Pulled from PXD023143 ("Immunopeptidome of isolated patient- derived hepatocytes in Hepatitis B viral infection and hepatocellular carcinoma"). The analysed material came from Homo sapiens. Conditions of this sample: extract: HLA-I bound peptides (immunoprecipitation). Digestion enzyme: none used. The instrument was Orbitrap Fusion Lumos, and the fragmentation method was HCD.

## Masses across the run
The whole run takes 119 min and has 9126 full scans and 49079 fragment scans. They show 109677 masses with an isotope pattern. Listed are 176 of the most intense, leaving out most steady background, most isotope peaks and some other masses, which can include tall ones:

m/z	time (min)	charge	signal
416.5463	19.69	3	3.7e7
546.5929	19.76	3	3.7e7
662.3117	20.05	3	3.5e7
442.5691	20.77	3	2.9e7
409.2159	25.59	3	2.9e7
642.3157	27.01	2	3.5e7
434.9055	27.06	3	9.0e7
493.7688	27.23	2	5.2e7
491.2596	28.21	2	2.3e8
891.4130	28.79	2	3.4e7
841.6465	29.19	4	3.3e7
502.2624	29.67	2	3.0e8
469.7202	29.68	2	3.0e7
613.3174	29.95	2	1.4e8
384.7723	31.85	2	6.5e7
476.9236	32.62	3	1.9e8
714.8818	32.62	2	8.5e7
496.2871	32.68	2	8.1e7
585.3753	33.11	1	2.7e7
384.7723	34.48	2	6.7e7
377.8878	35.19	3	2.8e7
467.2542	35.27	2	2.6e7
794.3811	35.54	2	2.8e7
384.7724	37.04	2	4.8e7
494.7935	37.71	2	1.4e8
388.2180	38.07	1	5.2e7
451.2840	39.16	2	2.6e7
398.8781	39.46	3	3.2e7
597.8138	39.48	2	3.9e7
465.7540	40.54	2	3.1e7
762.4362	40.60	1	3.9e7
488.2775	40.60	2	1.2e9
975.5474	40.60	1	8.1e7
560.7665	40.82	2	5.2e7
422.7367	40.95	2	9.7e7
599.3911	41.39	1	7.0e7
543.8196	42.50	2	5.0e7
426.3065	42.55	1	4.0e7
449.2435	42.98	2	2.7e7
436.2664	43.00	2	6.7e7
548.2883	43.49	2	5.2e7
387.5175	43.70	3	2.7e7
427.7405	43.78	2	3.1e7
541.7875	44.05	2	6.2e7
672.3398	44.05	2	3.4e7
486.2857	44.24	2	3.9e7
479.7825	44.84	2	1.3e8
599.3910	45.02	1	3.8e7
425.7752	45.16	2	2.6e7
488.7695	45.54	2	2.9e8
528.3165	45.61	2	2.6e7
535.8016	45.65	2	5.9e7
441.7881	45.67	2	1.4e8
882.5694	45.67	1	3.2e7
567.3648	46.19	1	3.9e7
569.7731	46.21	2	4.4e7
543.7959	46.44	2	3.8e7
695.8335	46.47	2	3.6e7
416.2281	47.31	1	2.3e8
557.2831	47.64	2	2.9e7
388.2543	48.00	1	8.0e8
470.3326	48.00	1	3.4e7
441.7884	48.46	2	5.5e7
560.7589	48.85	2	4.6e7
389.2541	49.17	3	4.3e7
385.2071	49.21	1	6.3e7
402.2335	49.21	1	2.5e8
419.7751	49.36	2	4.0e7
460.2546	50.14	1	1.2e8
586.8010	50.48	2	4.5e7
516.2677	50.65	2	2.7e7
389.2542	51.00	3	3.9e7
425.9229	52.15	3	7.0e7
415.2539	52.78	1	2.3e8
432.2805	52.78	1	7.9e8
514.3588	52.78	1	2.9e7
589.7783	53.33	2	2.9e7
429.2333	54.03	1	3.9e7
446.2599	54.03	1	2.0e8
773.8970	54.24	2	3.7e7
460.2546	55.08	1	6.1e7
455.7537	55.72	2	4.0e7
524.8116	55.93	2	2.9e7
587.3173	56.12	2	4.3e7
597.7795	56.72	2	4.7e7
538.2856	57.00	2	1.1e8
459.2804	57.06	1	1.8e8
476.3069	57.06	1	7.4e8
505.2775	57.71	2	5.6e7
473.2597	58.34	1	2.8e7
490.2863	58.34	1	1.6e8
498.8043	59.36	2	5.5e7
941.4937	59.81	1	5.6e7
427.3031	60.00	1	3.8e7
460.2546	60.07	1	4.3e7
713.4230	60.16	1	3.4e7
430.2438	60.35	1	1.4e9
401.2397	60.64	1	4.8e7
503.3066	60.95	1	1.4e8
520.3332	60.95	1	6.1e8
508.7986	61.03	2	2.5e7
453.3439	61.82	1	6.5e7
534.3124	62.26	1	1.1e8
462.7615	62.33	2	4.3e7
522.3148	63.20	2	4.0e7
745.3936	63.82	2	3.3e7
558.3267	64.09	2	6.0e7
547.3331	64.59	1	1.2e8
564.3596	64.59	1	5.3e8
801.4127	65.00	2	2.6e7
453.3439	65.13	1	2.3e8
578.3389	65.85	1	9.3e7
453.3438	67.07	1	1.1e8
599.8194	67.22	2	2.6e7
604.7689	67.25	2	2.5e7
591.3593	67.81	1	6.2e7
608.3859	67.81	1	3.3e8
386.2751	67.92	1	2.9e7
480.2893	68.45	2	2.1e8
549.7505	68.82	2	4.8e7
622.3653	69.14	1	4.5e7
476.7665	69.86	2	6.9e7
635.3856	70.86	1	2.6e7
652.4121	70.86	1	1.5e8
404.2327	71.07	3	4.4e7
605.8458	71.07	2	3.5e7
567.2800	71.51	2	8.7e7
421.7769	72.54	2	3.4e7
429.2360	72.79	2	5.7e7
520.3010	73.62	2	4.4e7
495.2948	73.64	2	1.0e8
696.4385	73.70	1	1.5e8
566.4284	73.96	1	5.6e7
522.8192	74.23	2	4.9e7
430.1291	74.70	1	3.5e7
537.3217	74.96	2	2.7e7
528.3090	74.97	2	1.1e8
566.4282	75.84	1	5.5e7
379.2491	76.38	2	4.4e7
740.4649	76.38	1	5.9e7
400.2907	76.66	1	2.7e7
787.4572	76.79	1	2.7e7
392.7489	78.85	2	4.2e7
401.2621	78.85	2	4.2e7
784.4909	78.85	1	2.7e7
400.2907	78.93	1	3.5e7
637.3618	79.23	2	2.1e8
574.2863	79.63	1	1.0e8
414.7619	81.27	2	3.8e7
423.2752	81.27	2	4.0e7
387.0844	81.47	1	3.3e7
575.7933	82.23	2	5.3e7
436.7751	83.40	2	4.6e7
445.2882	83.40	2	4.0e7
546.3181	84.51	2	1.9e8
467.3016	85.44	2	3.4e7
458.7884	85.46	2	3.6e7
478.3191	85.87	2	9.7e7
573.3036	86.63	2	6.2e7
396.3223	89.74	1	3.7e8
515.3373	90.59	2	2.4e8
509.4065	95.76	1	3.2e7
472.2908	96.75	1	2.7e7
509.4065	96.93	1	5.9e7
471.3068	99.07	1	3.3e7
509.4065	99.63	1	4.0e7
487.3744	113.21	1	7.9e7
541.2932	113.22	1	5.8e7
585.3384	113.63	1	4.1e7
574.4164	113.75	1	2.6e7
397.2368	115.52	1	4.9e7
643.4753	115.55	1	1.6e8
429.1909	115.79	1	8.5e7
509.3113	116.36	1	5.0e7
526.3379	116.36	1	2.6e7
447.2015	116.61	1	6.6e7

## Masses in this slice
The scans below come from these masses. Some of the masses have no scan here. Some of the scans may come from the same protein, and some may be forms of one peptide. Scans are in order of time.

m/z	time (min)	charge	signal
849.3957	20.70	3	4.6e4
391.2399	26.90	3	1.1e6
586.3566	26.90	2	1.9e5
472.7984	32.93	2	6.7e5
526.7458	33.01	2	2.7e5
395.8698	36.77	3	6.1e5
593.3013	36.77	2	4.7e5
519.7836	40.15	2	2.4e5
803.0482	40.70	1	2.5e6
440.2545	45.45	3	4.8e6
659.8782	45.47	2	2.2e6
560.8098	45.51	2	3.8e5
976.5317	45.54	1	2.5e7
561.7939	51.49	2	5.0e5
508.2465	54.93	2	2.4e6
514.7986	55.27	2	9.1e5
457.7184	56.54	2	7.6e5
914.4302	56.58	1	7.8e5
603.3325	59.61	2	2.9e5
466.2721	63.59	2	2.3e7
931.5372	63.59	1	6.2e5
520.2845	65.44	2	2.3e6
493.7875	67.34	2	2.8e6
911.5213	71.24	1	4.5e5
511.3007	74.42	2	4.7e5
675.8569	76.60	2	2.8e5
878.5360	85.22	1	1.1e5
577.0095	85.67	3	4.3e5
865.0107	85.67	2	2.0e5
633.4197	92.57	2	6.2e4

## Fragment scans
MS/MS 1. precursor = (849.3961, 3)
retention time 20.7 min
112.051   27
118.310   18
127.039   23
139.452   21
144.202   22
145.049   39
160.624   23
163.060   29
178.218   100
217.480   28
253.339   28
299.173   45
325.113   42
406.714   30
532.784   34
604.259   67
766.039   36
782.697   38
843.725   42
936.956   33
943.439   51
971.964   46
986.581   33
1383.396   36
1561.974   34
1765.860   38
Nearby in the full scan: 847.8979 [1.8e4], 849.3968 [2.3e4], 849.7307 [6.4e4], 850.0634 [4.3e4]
Best hit: none found

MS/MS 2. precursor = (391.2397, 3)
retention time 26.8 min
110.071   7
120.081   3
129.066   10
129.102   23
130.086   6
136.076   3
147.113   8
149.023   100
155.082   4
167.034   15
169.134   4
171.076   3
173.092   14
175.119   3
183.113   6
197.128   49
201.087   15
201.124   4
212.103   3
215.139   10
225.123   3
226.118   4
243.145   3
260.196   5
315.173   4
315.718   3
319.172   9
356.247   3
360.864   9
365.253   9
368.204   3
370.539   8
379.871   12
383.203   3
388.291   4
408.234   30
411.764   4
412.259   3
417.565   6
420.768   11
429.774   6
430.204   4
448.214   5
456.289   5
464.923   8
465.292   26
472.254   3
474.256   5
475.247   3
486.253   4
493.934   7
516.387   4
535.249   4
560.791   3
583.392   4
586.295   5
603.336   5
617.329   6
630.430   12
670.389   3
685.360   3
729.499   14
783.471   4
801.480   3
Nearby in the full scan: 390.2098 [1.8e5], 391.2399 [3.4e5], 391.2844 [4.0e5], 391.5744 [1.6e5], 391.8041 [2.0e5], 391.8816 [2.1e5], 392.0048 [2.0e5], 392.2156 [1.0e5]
Best hit: EIAEVNKKLK
Confidence: 0.99
Assignments: 129.102 [y1-H2O], 130.086 [y1-NH3], 147.113 [y1], 215.139 [a2], 225.123 [b2-H2O], 260.196 [y2], 315.718 [y5++], 365.253 [y6++], 388.291 [y3], 420.768 [y7-H2O++], 429.774 [y7++], 456.289 [y8-H2O++], 465.292 [y8++], 516.387 [y4], 630.430 [y5], 729.499 [y6]

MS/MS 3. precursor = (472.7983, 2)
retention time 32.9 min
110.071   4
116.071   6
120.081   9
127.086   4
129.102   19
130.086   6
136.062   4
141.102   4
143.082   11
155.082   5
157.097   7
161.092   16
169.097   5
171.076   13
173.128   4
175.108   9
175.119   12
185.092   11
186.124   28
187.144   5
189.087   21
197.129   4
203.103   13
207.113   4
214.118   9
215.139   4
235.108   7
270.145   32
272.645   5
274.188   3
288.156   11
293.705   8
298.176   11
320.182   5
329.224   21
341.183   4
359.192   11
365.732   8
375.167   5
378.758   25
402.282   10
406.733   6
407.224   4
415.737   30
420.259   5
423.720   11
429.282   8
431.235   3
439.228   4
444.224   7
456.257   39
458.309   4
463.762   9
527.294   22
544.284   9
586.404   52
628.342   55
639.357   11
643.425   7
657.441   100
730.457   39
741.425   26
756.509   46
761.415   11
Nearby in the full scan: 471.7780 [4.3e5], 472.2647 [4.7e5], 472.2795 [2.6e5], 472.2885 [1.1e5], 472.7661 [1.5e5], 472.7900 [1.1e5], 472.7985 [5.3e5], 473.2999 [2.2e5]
Best hit: STVALAKVR
Confidence: 0.99
Assignments: 161.092 [a2], 171.076 [b2-H2O], 175.119 [y1], 189.087 [b2], 270.145 [b3-H2O], 274.188 [y2], 288.156 [b3], 293.705 [y5++], 329.224 [y6++], 341.183 [b4-H2O], 359.192 [b4], 378.758 [y7++], 402.282 [y3], 429.282 [y8++], 586.404 [y5], 657.441 [y6], 756.509 [y7]
Looks chimeric with: TTITAPPSR/2 at m/z 472.26, with 203.103 [b2], 456.257 [y4], 527.294 [y5], 628.342 [y6], 741.425 [y7]

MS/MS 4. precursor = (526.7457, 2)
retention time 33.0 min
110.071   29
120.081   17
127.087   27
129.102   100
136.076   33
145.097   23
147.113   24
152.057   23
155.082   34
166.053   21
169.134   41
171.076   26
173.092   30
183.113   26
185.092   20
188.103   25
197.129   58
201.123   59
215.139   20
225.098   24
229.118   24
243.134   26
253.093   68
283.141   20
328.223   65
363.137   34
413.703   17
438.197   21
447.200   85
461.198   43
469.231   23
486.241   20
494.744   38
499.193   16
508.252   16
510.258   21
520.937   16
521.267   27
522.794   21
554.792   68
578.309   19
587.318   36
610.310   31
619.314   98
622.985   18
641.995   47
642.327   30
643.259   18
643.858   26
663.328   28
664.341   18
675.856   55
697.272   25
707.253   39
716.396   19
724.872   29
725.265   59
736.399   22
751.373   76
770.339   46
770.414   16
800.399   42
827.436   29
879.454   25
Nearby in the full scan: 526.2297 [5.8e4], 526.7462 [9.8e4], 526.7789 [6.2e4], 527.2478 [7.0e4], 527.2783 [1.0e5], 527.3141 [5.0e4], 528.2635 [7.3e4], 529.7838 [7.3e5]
Best hit: DHM[Oxidation]TSHPVL
Confidence: 0.99
Assignments: 110.071 [Imm-H], 225.098 [a2], 253.093 [b2], 328.223 [y3], 363.137 [b6++], 461.198 [b8++], 469.231 [y8++], 494.744 [prec-CH4SO++], 697.272 [a6], 707.253 [b6-H2O], 725.265 [b6], 736.399 [y7-CH4SO], 800.399 [y7]

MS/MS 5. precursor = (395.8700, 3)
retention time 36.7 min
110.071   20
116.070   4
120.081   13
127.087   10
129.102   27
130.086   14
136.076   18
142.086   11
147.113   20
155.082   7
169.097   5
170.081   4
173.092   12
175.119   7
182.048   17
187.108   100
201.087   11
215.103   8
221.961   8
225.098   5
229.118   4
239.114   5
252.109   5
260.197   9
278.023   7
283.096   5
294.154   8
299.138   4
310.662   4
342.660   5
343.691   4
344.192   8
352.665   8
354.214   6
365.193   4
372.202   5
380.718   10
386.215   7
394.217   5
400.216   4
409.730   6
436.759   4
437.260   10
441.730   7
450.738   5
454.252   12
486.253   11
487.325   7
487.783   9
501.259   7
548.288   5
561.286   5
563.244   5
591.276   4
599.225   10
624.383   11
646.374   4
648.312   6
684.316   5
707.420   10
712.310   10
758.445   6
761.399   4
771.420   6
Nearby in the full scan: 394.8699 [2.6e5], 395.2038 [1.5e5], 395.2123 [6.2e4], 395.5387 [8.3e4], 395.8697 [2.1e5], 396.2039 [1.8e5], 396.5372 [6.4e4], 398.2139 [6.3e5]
Best hit: DVAEM[Oxidation]HNILK
Confidence: 0.99
Assignments: 110.071 [Imm-H], 129.102 [y1-H2O], 130.086 [y1-NH3], 147.113 [y1], 187.108 [a2], 215.103 [b2], 260.197 [y2], 354.214 [y6-CH4SO++], 365.193 [internal HNI], 386.215 [y6++], 441.730 [y7-H2O++], 450.738 [y7++], 454.252 [y8-CH4SO++], 486.253 [y8++], 487.325 [y4], 624.383 [y5], 707.420 [y6-CH4SO], 771.420 [y6]

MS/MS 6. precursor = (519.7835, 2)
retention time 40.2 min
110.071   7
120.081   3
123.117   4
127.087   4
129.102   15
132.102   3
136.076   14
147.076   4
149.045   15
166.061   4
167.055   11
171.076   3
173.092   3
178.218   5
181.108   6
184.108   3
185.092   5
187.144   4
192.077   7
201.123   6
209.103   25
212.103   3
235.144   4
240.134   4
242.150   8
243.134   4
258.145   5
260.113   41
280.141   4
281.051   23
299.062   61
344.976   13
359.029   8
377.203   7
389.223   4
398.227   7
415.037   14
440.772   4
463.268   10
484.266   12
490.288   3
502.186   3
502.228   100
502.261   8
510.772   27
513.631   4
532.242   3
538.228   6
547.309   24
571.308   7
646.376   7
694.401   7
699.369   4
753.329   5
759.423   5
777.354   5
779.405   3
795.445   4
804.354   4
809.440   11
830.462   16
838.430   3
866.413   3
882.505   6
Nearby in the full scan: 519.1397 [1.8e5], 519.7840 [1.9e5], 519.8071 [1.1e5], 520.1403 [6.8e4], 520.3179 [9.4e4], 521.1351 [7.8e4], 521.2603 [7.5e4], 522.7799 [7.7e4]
Best hit: AHAEEKLQL
Confidence: 0.99
Assignments: 110.071 [Imm-H], 132.102 [y1], 181.108 [a2], 209.103 [b2], 242.150 [y2-H2O], 243.134 [y2-NH3], 280.141 [b3], 484.266 [y8++], 538.228 [b5], 759.423 [y6], 779.405 [b7], 830.462 [y7]

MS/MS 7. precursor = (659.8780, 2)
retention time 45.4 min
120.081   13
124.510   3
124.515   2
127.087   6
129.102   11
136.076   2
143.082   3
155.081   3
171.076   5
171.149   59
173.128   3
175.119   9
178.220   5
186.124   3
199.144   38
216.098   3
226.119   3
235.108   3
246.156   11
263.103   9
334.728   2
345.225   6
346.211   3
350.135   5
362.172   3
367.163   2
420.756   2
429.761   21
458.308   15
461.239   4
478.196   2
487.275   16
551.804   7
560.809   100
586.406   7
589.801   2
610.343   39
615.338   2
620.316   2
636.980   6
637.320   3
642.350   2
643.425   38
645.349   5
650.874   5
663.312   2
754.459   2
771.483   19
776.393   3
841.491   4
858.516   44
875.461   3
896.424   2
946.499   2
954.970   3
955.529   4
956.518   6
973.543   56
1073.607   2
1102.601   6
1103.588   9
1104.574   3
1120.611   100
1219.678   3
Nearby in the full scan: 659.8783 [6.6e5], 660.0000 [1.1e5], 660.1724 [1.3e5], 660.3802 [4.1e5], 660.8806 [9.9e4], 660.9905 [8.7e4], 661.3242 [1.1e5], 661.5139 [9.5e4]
Best hit: VVFDSQGKLVAR
Confidence: 0.99
Assignments: 120.081 [Imm-F], 171.149 [a2], 175.119 [y1], 186.124 [internal GK], 199.144 [b2], 216.098 [internal SQ], 235.108 [internal FD-CO], 246.156 [y2], 263.103 [internal FD], 345.225 [y3], 346.211 [b3], 350.135 [internal FDS], 362.172 [internal VFD], 420.756 [y8-H2O++], 429.761 [y8++], 458.308 [y4], 461.239 [b4], 478.196 [internal FDSQ], 487.275 [y9++], 551.804 [y10-H2O++], 560.809 [y10++], 586.406 [y5], 610.343 [y11++], 643.425 [y6], 650.874 [prec-H2O++], 754.459 [y7-NH3], 771.483 [y7], 841.491 [y8-NH3], 858.516 [y8], 955.529 [y9-H2O], 956.518 [b9-H2O], 973.543 [y9], 1073.607 [b10], 1102.601 [y10-H2O], 1103.588 [y10-NH3], 1120.611 [y10], 1219.678 [y11]

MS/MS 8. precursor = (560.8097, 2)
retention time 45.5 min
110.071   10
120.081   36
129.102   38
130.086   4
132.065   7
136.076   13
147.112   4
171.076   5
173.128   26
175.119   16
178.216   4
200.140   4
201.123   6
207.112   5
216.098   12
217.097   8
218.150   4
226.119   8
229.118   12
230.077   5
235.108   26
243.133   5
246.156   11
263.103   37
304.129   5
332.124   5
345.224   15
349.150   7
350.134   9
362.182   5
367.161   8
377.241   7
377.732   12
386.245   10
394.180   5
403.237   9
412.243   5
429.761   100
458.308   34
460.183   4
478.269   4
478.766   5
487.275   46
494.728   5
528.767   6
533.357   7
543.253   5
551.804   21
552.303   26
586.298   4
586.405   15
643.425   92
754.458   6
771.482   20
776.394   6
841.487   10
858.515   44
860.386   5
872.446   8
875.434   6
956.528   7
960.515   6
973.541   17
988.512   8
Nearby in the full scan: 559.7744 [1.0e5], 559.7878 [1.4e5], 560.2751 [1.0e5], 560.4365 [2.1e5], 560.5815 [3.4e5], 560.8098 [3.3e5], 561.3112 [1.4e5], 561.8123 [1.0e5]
Compared with scan 7, this peptide measures about 198.14 Da lighter. The peaks in common include that scan's y4, y5, y6, y7, y8, y8++, y9 and y9++. Shifted by that mass: scan 7's b4 to 263.103 (b2 here).
Best hit: FDSQGKLVAR
Confidence: 0.99
Assignments: 120.081 [Imm-F], 175.119 [y1], 216.098 [internal SQ], 235.108 [a2], 246.156 [y2], 263.103 [b2], 332.124 [b3-H2O], 345.224 [y3], 350.134 [b3], 377.732 [y7-NH3++], 386.245 [y7++], 429.761 [y8++], 458.308 [y4], 460.183 [b4-H2O], 478.269 [y9-H2O++], 478.766 [y9-NH3++], 487.275 [y9++], 551.804 [prec-H2O++], 552.303 [prec-H2O++ isotope], 586.405 [y5], 643.425 [y6], 754.458 [y7-NH3], 771.482 [y7], 776.394 [b7], 841.487 [y8-NH3], 858.515 [y8], 973.541 [y9]

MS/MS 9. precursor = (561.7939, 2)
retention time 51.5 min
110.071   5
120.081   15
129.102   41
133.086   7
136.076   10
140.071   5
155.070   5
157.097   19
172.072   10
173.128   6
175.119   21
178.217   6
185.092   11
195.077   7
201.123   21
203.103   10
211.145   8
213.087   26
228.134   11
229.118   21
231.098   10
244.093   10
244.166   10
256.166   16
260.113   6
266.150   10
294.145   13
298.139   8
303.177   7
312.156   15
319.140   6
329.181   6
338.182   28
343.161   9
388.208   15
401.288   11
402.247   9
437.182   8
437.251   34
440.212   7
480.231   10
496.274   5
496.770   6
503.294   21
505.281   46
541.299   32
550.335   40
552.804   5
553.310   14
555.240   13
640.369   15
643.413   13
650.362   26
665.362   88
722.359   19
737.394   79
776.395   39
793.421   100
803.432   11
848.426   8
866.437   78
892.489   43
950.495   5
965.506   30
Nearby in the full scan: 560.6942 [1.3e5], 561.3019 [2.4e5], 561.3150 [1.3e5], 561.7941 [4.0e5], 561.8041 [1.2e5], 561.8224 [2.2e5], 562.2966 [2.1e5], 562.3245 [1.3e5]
Best hit: ETVQDIVYR
Confidence: 0.99
Assignments: 136.076 [Imm-Y], 175.119 [y1], 203.103 [a2], 213.087 [b2-H2O], 231.098 [b2], 312.156 [b3-H2O], 329.181 [internal TVQ], 338.182 [y2], 343.161 [internal VQD], 388.208 [y6-H2O++], 437.251 [y3], 440.212 [b4-H2O], 550.335 [y4], 555.240 [b5-H2O], 665.362 [y5], 776.395 [y6-NH3], 793.421 [y6], 892.489 [y7]
Looks chimeric with: GVVESFTVQR/2 at m/z 561.30, with 157.097 [b2], 256.166 [b3], 303.177 [y2], 402.247 [y3], 503.294 [y4], 650.362 [y5], 737.394 [y6], 866.437 [y7], 965.506 [y8]

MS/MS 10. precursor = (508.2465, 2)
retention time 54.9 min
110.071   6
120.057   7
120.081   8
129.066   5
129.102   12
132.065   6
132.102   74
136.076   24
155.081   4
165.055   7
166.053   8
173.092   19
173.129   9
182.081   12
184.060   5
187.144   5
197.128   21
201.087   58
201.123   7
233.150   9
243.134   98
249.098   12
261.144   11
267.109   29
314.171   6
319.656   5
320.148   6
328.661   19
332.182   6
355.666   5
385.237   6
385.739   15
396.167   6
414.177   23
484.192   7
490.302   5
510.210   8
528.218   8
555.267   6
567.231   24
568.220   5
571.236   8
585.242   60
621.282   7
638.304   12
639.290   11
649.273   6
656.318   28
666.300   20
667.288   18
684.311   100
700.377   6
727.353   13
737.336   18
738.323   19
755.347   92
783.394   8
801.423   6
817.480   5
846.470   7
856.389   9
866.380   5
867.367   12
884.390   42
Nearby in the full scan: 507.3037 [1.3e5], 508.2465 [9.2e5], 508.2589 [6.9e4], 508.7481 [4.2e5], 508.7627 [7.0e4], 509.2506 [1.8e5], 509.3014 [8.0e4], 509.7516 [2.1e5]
Best hit: EHFNGVAEL
Confidence: 0.99
Assignments: 110.071 [Imm-H], 120.081 [Imm-F], 132.102 [y1], 173.092 [internal AE-CO], 201.087 [internal AE], 243.134 [y2-H2O], 249.098 [b2-H2O], 261.144 [y2], 267.109 [b2], 314.171 [y3-H2O], 332.182 [y3], 396.167 [b3-H2O], 414.177 [b3], 510.210 [b4-H2O], 528.218 [b4], 567.231 [b5-H2O], 568.220 [b5-NH3], 585.242 [b5], 656.318 [a6], 666.300 [b6-H2O], 667.288 [b6-NH3], 684.311 [b6], 727.353 [a7], 737.336 [b7-H2O], 738.323 [b7-NH3], 755.347 [b7], 866.380 [b8-H2O], 867.367 [b8-NH3], 884.390 [b8]

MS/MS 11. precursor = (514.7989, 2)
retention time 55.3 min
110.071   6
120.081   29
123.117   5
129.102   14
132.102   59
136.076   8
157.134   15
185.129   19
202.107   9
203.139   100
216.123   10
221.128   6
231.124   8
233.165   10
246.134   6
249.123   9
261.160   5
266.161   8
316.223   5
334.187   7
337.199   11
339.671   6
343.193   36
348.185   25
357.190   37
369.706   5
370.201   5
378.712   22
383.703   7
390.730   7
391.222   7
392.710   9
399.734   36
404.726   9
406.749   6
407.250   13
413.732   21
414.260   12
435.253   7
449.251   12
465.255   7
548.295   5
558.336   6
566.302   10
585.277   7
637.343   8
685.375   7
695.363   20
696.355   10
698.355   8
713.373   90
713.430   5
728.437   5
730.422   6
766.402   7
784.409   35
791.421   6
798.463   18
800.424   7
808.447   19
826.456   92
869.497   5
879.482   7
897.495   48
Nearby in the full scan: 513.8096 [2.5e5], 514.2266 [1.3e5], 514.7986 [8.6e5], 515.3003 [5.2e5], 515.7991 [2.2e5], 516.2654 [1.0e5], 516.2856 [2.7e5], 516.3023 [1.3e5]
Best hit: KHAQTFLAL
Confidence: 0.60
Alternatives: KHAQTFIAL, 0.35
Assignments, assuming the first: 110.071 [Imm-H], 120.081 [Imm-F], 132.102 [y1], 185.129 [y2-H2O], 203.139 [y2], 221.128 [internal TF-CO], 233.165 [internal FL-CO], 249.123 [internal TF], 261.160 [internal FL], 266.161 [b2], 316.223 [y3], 337.199 [b3], 348.185 [b6-H2O++], 357.190 [b6++], 404.726 [b7-H2O++], 413.732 [b7++], 449.251 [b8++], 465.255 [b4], 548.295 [b5-H2O], 566.302 [b5], 685.375 [a6], 695.363 [b6-H2O], 713.373 [b6], 798.463 [a7], 808.447 [b7-H2O], 826.456 [b7], 869.497 [a8], 879.482 [b8-H2O], 897.495 [b8]

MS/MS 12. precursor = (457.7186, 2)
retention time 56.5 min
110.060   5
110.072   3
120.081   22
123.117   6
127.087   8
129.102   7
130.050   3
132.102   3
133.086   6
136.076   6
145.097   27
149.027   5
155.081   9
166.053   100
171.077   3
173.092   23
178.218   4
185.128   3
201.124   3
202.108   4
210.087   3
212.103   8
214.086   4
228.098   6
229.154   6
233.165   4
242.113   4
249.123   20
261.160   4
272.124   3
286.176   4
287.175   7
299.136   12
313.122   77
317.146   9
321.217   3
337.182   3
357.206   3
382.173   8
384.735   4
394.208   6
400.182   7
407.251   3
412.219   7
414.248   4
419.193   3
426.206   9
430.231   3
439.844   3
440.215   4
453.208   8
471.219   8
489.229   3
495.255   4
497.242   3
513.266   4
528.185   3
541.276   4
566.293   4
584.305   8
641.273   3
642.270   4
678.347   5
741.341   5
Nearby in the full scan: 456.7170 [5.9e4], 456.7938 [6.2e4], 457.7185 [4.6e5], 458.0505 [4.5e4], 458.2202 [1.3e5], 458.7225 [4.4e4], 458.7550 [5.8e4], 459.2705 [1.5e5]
Best hit: ATGSTALFM[Oxidation]
Confidence: 0.99
Assignments: 120.081 [Imm-F], 145.097 [a2], 155.081 [b2-H2O], 166.053 [y1], 173.092 [b2], 185.128 [internal AL], 212.103 [b3-H2O], 233.165 [internal LF-CO], 249.123 [y2-CH4SO], 261.160 [internal LF], 286.176 [internal TAL], 299.136 [b4-H2O], 313.122 [y2], 317.146 [b4], 400.182 [b5-H2O], 426.206 [y3], 471.219 [b6-H2O], 489.229 [b6], 497.242 [y4], 584.305 [b7-H2O], 678.347 [y7-CH4SO]

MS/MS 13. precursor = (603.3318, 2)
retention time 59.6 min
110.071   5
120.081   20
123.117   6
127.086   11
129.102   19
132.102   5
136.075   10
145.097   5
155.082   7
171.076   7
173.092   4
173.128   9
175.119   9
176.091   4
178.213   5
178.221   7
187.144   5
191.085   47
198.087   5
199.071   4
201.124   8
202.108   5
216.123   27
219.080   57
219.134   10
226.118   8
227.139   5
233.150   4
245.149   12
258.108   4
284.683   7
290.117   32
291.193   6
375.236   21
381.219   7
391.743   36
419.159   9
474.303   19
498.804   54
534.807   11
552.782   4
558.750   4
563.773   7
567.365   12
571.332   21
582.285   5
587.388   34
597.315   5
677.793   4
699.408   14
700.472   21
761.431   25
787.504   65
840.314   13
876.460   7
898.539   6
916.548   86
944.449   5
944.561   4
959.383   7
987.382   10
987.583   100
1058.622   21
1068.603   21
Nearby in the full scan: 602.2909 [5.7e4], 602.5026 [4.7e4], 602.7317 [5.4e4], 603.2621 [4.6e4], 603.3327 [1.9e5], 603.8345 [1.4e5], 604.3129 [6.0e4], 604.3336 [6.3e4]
Best hit: M[Oxidation]AAESLLVTVR
Confidence: 0.99
Assignments: 155.082 [b2-CH4SO], 173.128 [internal SL-CO], 175.119 [y1], 191.085 [a2], 201.124 [internal SL], 219.080 [b2], 226.118 [b3-CH4SO], 290.117 [b3], 375.236 [y3], 419.159 [b4], 474.303 [y4], 571.332 [prec-CH4SO++], 587.388 [y5], 700.472 [y6], 787.504 [y7], 898.539 [y8-H2O], 916.548 [y8], 987.583 [y9], 1058.622 [y10]

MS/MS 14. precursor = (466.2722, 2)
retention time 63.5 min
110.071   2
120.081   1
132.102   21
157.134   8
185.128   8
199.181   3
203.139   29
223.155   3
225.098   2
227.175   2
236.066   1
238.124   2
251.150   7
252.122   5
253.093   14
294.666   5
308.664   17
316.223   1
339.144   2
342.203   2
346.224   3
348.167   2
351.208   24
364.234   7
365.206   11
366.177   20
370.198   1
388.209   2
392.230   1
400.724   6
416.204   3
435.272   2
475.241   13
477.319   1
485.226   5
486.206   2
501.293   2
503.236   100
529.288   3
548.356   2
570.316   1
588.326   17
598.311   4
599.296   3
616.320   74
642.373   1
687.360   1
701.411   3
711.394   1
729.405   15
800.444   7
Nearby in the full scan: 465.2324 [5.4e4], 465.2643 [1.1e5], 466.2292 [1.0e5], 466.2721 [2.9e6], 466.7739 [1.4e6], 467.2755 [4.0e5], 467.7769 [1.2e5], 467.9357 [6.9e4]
Best hit: DHIHIIAL
Confidence: 0.99
Assignments: 110.071 [Imm-H], 132.102 [y1], 185.128 [y2-H2O], 199.181 [internal II-CO], 203.139 [y2], 223.155 [internal HI-CO], 225.098 [a2], 227.175 [internal II], 251.150 [internal HI], 252.122 [b4++], 253.093 [b2], 308.664 [b5++], 316.223 [y3], 348.167 [b3-H2O], 364.234 [internal IHI], 365.206 [b6++], 366.177 [b3], 388.209 [internal HIH], 400.724 [b7++], 435.272 [internal HIIA], 475.241 [a4], 477.319 [internal IHII], 485.226 [b4-H2O], 501.293 [internal HIHI], 503.236 [b4], 588.326 [a5], 598.311 [b5-H2O], 616.320 [b5], 701.411 [a6], 711.394 [b6-H2O], 729.405 [b6], 800.444 [b7]

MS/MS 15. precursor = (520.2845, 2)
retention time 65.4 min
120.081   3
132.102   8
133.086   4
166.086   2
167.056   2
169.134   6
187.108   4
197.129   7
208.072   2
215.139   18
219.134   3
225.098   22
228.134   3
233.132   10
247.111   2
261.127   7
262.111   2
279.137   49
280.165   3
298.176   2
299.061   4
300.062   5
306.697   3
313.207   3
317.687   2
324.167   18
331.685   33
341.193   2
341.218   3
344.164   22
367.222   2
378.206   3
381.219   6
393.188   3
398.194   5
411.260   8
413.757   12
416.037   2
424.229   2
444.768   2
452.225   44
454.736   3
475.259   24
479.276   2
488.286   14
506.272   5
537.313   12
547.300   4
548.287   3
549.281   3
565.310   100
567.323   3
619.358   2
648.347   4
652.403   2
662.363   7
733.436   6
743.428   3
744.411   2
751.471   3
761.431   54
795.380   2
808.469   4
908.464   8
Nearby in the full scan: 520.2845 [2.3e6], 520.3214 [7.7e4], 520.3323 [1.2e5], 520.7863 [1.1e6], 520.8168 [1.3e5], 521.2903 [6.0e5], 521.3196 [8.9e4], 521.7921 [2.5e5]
Best hit: SHVQIPVM[Oxidation]L
Confidence: 0.99
Assignments: 132.102 [y1], 169.134 [internal PV-CO], 197.129 [internal PV], 215.139 [y2-CH4SO], 225.098 [b2], 228.134 [internal VQ], 247.111 [internal VM[Oxidation]], 261.127 [y2-H2O], 279.137 [y2], 324.167 [b3], 331.685 [b6++], 341.218 [internal VQI], 344.164 [internal PVM[Oxidation]], 378.206 [y3], 381.219 [b7++], 411.260 [y4-CH4SO], 424.229 [a4], 452.225 [b4], 454.736 [b8++], 475.259 [y4], 488.286 [prec-CH4SO++], 537.313 [a5], 547.300 [b5-H2O], 548.287 [b5-NH3], 565.310 [b5], 652.403 [y6-CH4SO], 662.363 [b6], 733.436 [a7], 744.411 [b7-NH3], 751.471 [y7-CH4SO], 761.431 [b7], 908.464 [b8]

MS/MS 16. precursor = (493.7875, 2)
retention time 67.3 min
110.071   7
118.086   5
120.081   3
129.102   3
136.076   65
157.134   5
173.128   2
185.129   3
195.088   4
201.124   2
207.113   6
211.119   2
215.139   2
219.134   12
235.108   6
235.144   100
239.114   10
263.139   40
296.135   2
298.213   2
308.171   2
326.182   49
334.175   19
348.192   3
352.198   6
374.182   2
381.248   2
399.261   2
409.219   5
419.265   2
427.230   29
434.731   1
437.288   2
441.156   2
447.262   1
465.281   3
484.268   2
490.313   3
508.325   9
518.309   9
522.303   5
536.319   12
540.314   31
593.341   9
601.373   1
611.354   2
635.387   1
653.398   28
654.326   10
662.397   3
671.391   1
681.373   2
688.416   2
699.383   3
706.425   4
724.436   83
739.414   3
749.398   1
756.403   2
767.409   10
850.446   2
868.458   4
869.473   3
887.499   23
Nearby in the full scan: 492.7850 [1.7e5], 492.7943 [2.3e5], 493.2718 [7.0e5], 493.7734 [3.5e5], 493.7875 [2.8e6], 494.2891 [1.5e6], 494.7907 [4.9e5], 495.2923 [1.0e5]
Best hit: VYAILTHGI
Confidence: 0.99
Assignments: 110.071 [Imm-H], 136.076 [Imm-Y], 157.134 [internal AI-CO], 185.129 [internal AI], 195.088 [internal HG], 207.113 [internal YA-CO], 211.119 [internal TH-CO], 215.139 [internal LT], 235.108 [internal YA], 235.144 [a2], 239.114 [internal TH], 263.139 [b2], 296.135 [internal THG], 298.213 [internal AIL], 308.171 [y3-H2O], 326.182 [y3], 334.175 [b3], 348.192 [internal YAI], 352.198 [internal LTH], 399.261 [internal AILT], 409.219 [y4-H2O], 419.265 [a4], 427.230 [y4], 447.262 [b4], 465.281 [internal ILTH], 522.303 [y5-H2O], 540.314 [y5], 635.387 [y6-H2O], 653.398 [y6], 706.425 [y7-H2O], 724.436 [y7], 887.499 [y8]

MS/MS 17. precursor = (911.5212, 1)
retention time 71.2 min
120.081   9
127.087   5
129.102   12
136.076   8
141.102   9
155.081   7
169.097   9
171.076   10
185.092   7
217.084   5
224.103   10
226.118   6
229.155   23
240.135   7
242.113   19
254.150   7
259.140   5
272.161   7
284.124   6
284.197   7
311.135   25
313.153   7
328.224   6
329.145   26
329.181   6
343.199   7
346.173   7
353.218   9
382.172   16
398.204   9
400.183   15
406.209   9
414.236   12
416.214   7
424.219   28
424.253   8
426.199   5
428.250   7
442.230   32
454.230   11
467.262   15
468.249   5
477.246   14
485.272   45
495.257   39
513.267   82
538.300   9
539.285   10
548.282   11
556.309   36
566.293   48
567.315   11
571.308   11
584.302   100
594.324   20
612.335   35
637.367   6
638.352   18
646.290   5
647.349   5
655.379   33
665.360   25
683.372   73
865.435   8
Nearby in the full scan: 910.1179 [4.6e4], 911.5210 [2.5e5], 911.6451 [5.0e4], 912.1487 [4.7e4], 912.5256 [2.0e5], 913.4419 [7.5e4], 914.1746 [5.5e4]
Best hit: APSGSLAVPL
Confidence: 0.75
Alternatives: PSGSLAVPLA, 0.20
Assignments, assuming the first: 141.102 [a2], 169.097 [b2], 185.092 [internal PS], 224.103 [internal PSG-H2O], 229.155 [y2], 242.113 [internal PSG], 254.150 [internal SLA-H2O], 272.161 [internal SLA], 284.197 [internal LAV], 313.153 [b4], 328.224 [y3], 329.145 [internal PSGS], 329.181 [internal GSLA], 382.172 [b5-H2O], 400.183 [b5], 442.230 [internal PSGSL], 485.272 [a6], 495.257 [b6-H2O], 513.267 [b6], 556.309 [a7], 566.293 [b7-H2O], 584.302 [b7], 655.379 [a8], 665.360 [b8-H2O], 683.372 [b8]

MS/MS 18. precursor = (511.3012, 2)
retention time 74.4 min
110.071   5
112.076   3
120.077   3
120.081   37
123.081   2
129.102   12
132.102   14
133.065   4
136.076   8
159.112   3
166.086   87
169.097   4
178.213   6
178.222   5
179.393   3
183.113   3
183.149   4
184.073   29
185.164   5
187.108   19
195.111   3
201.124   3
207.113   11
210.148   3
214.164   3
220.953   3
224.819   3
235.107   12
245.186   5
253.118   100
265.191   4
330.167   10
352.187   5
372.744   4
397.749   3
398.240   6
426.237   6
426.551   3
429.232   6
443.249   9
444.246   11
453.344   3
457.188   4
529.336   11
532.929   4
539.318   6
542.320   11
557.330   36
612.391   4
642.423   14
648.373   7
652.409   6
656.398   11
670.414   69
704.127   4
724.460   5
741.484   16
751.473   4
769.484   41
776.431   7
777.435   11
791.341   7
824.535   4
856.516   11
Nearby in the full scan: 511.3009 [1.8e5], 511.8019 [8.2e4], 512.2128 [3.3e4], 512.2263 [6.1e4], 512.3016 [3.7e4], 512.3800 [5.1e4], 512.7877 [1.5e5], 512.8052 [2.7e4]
Best hit: KVTDIIVSF
Confidence: 0.99
Assignments: 120.081 [Imm-F], 159.112 [internal VS-CO], 166.086 [y1], 169.097 [internal VS-H2O], 183.113 [internal VT-H2O], 187.108 [internal VS], 201.124 [internal VT], 235.107 [y2-H2O], 253.118 [y2], 330.167 [internal TDI], 352.187 [y3], 426.237 [b4-H2O], 429.232 [internal VTDI], 443.249 [internal TDII], 444.246 [b4], 529.336 [a5], 539.318 [b5-H2O], 557.330 [b5], 642.423 [a6], 652.409 [b6-H2O], 670.414 [b6], 741.484 [a7], 751.473 [b7-H2O], 769.484 [b7], 856.516 [b8]

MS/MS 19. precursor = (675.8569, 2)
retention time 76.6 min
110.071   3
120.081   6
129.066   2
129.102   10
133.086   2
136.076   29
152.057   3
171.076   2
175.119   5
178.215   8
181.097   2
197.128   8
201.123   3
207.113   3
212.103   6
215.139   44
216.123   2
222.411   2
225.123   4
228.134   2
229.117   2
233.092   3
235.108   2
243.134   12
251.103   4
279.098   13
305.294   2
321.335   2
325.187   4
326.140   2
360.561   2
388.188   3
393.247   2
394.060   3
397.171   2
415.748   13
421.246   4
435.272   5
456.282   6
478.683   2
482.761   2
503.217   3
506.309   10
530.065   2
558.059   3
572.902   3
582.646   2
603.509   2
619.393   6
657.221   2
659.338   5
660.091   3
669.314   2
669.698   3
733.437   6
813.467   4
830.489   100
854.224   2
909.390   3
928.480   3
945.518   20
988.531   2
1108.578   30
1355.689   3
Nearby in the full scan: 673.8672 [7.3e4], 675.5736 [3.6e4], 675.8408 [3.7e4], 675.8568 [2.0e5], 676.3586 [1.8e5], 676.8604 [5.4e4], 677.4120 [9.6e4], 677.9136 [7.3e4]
Best hit: EIYDPNLAFLR
Confidence: 0.99
Assignments: 120.081 [Imm-F], 136.076 [Imm-Y], 175.119 [y1], 212.103 [internal PN], 215.139 [a2], 225.123 [b2-H2O], 228.134 [internal NL], 243.134 [b2], 251.103 [internal YD-CO], 279.098 [internal YD], 325.187 [internal PNL], 388.188 [b3-H2O], 415.748 [y7++], 435.272 [y3], 503.217 [b4-H2O], 506.309 [y4], 619.393 [y5], 733.437 [y6], 813.467 [y7-NH3], 830.489 [y7], 928.480 [y8-NH3], 945.518 [y8], 1108.578 [y9]

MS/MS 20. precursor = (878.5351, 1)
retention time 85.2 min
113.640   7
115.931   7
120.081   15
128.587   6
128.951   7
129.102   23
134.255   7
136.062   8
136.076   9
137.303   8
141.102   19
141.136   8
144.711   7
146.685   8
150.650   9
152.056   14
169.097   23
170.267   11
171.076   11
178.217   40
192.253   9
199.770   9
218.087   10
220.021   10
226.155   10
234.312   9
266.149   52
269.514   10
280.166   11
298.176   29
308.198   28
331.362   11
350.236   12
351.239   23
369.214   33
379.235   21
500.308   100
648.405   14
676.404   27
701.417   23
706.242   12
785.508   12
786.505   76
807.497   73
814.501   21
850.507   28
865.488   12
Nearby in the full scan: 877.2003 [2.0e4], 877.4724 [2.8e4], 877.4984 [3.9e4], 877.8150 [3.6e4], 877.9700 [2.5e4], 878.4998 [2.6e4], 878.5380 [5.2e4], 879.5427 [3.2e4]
Best hit: APPLPSLAL
Confidence: 0.85
Assignments: 141.102 [a2], 169.097 [b2], 266.149 [b3], 280.166 [internal LPS-H2O], 298.176 [internal LPS], 308.198 [internal PPL], 351.239 [a4], 369.214 [internal PSLA], 379.235 [b4], 500.308 [y5], 648.405 [a7], 676.404 [b7], 807.497 [y8]

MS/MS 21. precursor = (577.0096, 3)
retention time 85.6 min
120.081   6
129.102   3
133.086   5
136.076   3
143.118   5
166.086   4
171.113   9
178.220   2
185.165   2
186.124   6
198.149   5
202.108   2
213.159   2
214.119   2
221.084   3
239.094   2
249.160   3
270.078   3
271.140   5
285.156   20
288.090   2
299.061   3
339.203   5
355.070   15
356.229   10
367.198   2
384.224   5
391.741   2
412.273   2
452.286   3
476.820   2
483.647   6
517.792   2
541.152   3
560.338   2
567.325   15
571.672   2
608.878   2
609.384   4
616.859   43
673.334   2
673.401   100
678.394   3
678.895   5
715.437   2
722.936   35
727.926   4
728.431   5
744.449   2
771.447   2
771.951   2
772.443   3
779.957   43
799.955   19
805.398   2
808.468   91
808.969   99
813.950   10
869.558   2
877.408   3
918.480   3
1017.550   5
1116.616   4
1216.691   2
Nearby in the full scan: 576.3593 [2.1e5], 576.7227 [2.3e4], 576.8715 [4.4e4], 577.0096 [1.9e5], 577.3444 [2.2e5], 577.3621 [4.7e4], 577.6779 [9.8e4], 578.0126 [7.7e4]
Best hit: LGNVLVVVLARRFGSE
Confidence: 0.90
Assignments: 120.081 [Imm-F], 143.118 [a2], 171.113 [b2], 185.165 [internal VL-CO], 186.124 [internal NV-CO], 213.159 [internal VL], 214.119 [internal NV], 271.140 [internal GNV], 285.156 [b3], 356.229 [a4], 367.198 [b4-NH3], 384.224 [b4], 517.792 [y9++], 567.325 [y10++], 616.859 [y11++], 673.401 [y12++], 722.936 [y13++], 771.447 [y14-NH3++], 771.951 [y14-NH3++ isotope], 779.957 [y14++], 799.955 [y15-NH3++], 805.398 [y7-NH3], 808.468 [y15++], 808.969 [y15++ isotope], 918.480 [y8-NH3], 1017.550 [y9-NH3], 1116.616 [y10-NH3]

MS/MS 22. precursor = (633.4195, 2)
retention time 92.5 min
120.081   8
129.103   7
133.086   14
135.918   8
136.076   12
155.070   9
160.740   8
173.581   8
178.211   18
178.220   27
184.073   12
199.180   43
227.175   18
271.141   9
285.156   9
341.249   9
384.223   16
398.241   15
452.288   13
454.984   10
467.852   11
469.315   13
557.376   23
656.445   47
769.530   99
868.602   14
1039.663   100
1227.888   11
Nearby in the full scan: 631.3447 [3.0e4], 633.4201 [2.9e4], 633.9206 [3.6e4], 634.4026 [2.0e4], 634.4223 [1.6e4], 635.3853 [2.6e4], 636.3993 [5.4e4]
Best hit: LLGNVLVVVLAR
Confidence: 0.90
Assignments: 199.180 [a2], 227.175 [b2], 271.141 [internal GNV], 285.156 [internal LGN], 384.223 [internal LGNV], 398.241 [b4], 557.376 [y5], 656.445 [y6], 769.530 [y7], 868.602 [y8], 1039.663 [y10]

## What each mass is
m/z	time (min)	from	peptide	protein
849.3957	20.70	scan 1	no label	-
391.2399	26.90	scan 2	EIAEVNKKLK	MED30
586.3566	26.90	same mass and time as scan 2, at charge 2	EIAEVNKKLK	MED30
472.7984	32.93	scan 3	STVALAKVR	LSM14A (or a close relative)
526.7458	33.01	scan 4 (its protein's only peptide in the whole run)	DHM[Oxidation]TSHPVL	SNX33 (rests on one peptide)
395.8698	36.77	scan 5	DVAEM[Oxidation]HNILK	PIP4K2A (or a close relative)
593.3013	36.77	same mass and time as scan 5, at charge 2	DVAEM[Oxidation]HNILK	PIP4K2A (or a close relative)
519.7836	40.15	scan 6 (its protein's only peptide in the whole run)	AHAEEKLQL	TACC3 (rests on one peptide)
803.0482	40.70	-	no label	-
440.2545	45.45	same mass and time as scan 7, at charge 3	VVFDSQGKLVAR	VNN1
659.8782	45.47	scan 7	VVFDSQGKLVAR	VNN1
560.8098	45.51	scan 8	FDSQGKLVAR	VNN1
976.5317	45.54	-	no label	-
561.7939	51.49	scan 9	ETVQDIVYR	MED30
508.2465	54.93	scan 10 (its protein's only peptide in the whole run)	EHFNGVAEL	PPP2R5A (or a close relative) (rests on one peptide)
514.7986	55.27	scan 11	KHAQTFLAL (I or L uncertain)	CCND3 (or a close relative)
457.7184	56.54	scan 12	ATGSTALFM[Oxidation]	SCP2
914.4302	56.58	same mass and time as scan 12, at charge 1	ATGSTALFM[Oxidation]	SCP2
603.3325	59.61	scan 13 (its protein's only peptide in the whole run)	M[Oxidation]AAESLLVTVR	AMFR (rests on one peptide)
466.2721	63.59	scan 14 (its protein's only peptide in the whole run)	DHIHIIAL	OTUB1 (rests on one peptide)
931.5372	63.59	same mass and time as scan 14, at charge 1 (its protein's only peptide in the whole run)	DHIHIIAL	OTUB1 (rests on one peptide)
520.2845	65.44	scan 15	SHVQIPVM[Oxidation]L	PIP4K2A
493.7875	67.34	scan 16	VYAILTHGI	PRPS1 (or a close relative)
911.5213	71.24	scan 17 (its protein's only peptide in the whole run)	APSGSLAVPL (uncertain)	TMX1, if the peptide is right (rests on one peptide)
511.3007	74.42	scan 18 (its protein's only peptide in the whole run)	KVTDIIVSF	MYH14 (rests on one peptide)
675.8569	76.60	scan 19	EIYDPNLAFLR	PLCG2
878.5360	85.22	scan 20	APPLPSLAL	AKAP1
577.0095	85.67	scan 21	LGNVLVVVLARRFGSE	Hemoglobin fetal subunit beta (P02081) of Bos taurus (or a close relative), a contaminant
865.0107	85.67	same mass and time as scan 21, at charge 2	LGNVLVVVLARRFGSE	Hemoglobin fetal subunit beta (P02081) of Bos taurus (or a close relative), a contaminant
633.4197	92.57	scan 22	LLGNVLVVVLAR	Hemoglobin fetal subunit beta (P02081) of Bos taurus (or a close relative), a contaminant

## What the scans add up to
- Scans 2 and 9: 2 peptides of Mediator of RNA polymerase II transcription subunit 30 (MED30, Q96HR3). These scans cover residues 39-47 and 141-150 of its 178 residues.
- Scans 5 and 15: 2 peptides of Phosphatidylinositol 5-phosphate 4-kinase type-2 alpha (PIP4K2A, P48426). These scans cover residues 53-61 and 151-160 of its 406 residues. 1 of the peptides could also come from a close relative.
- Scans 7 and 8: 2 peptides of Pantetheinase (VNN1, O95497). These scans cover residues 164-175 of its 513 residues.
- Scans 21 and 22: 2 peptides of Hemoglobin fetal subunit beta (P02081, Bos taurus), a common contaminant. These scans cover residues 104-120 of its 145 residues.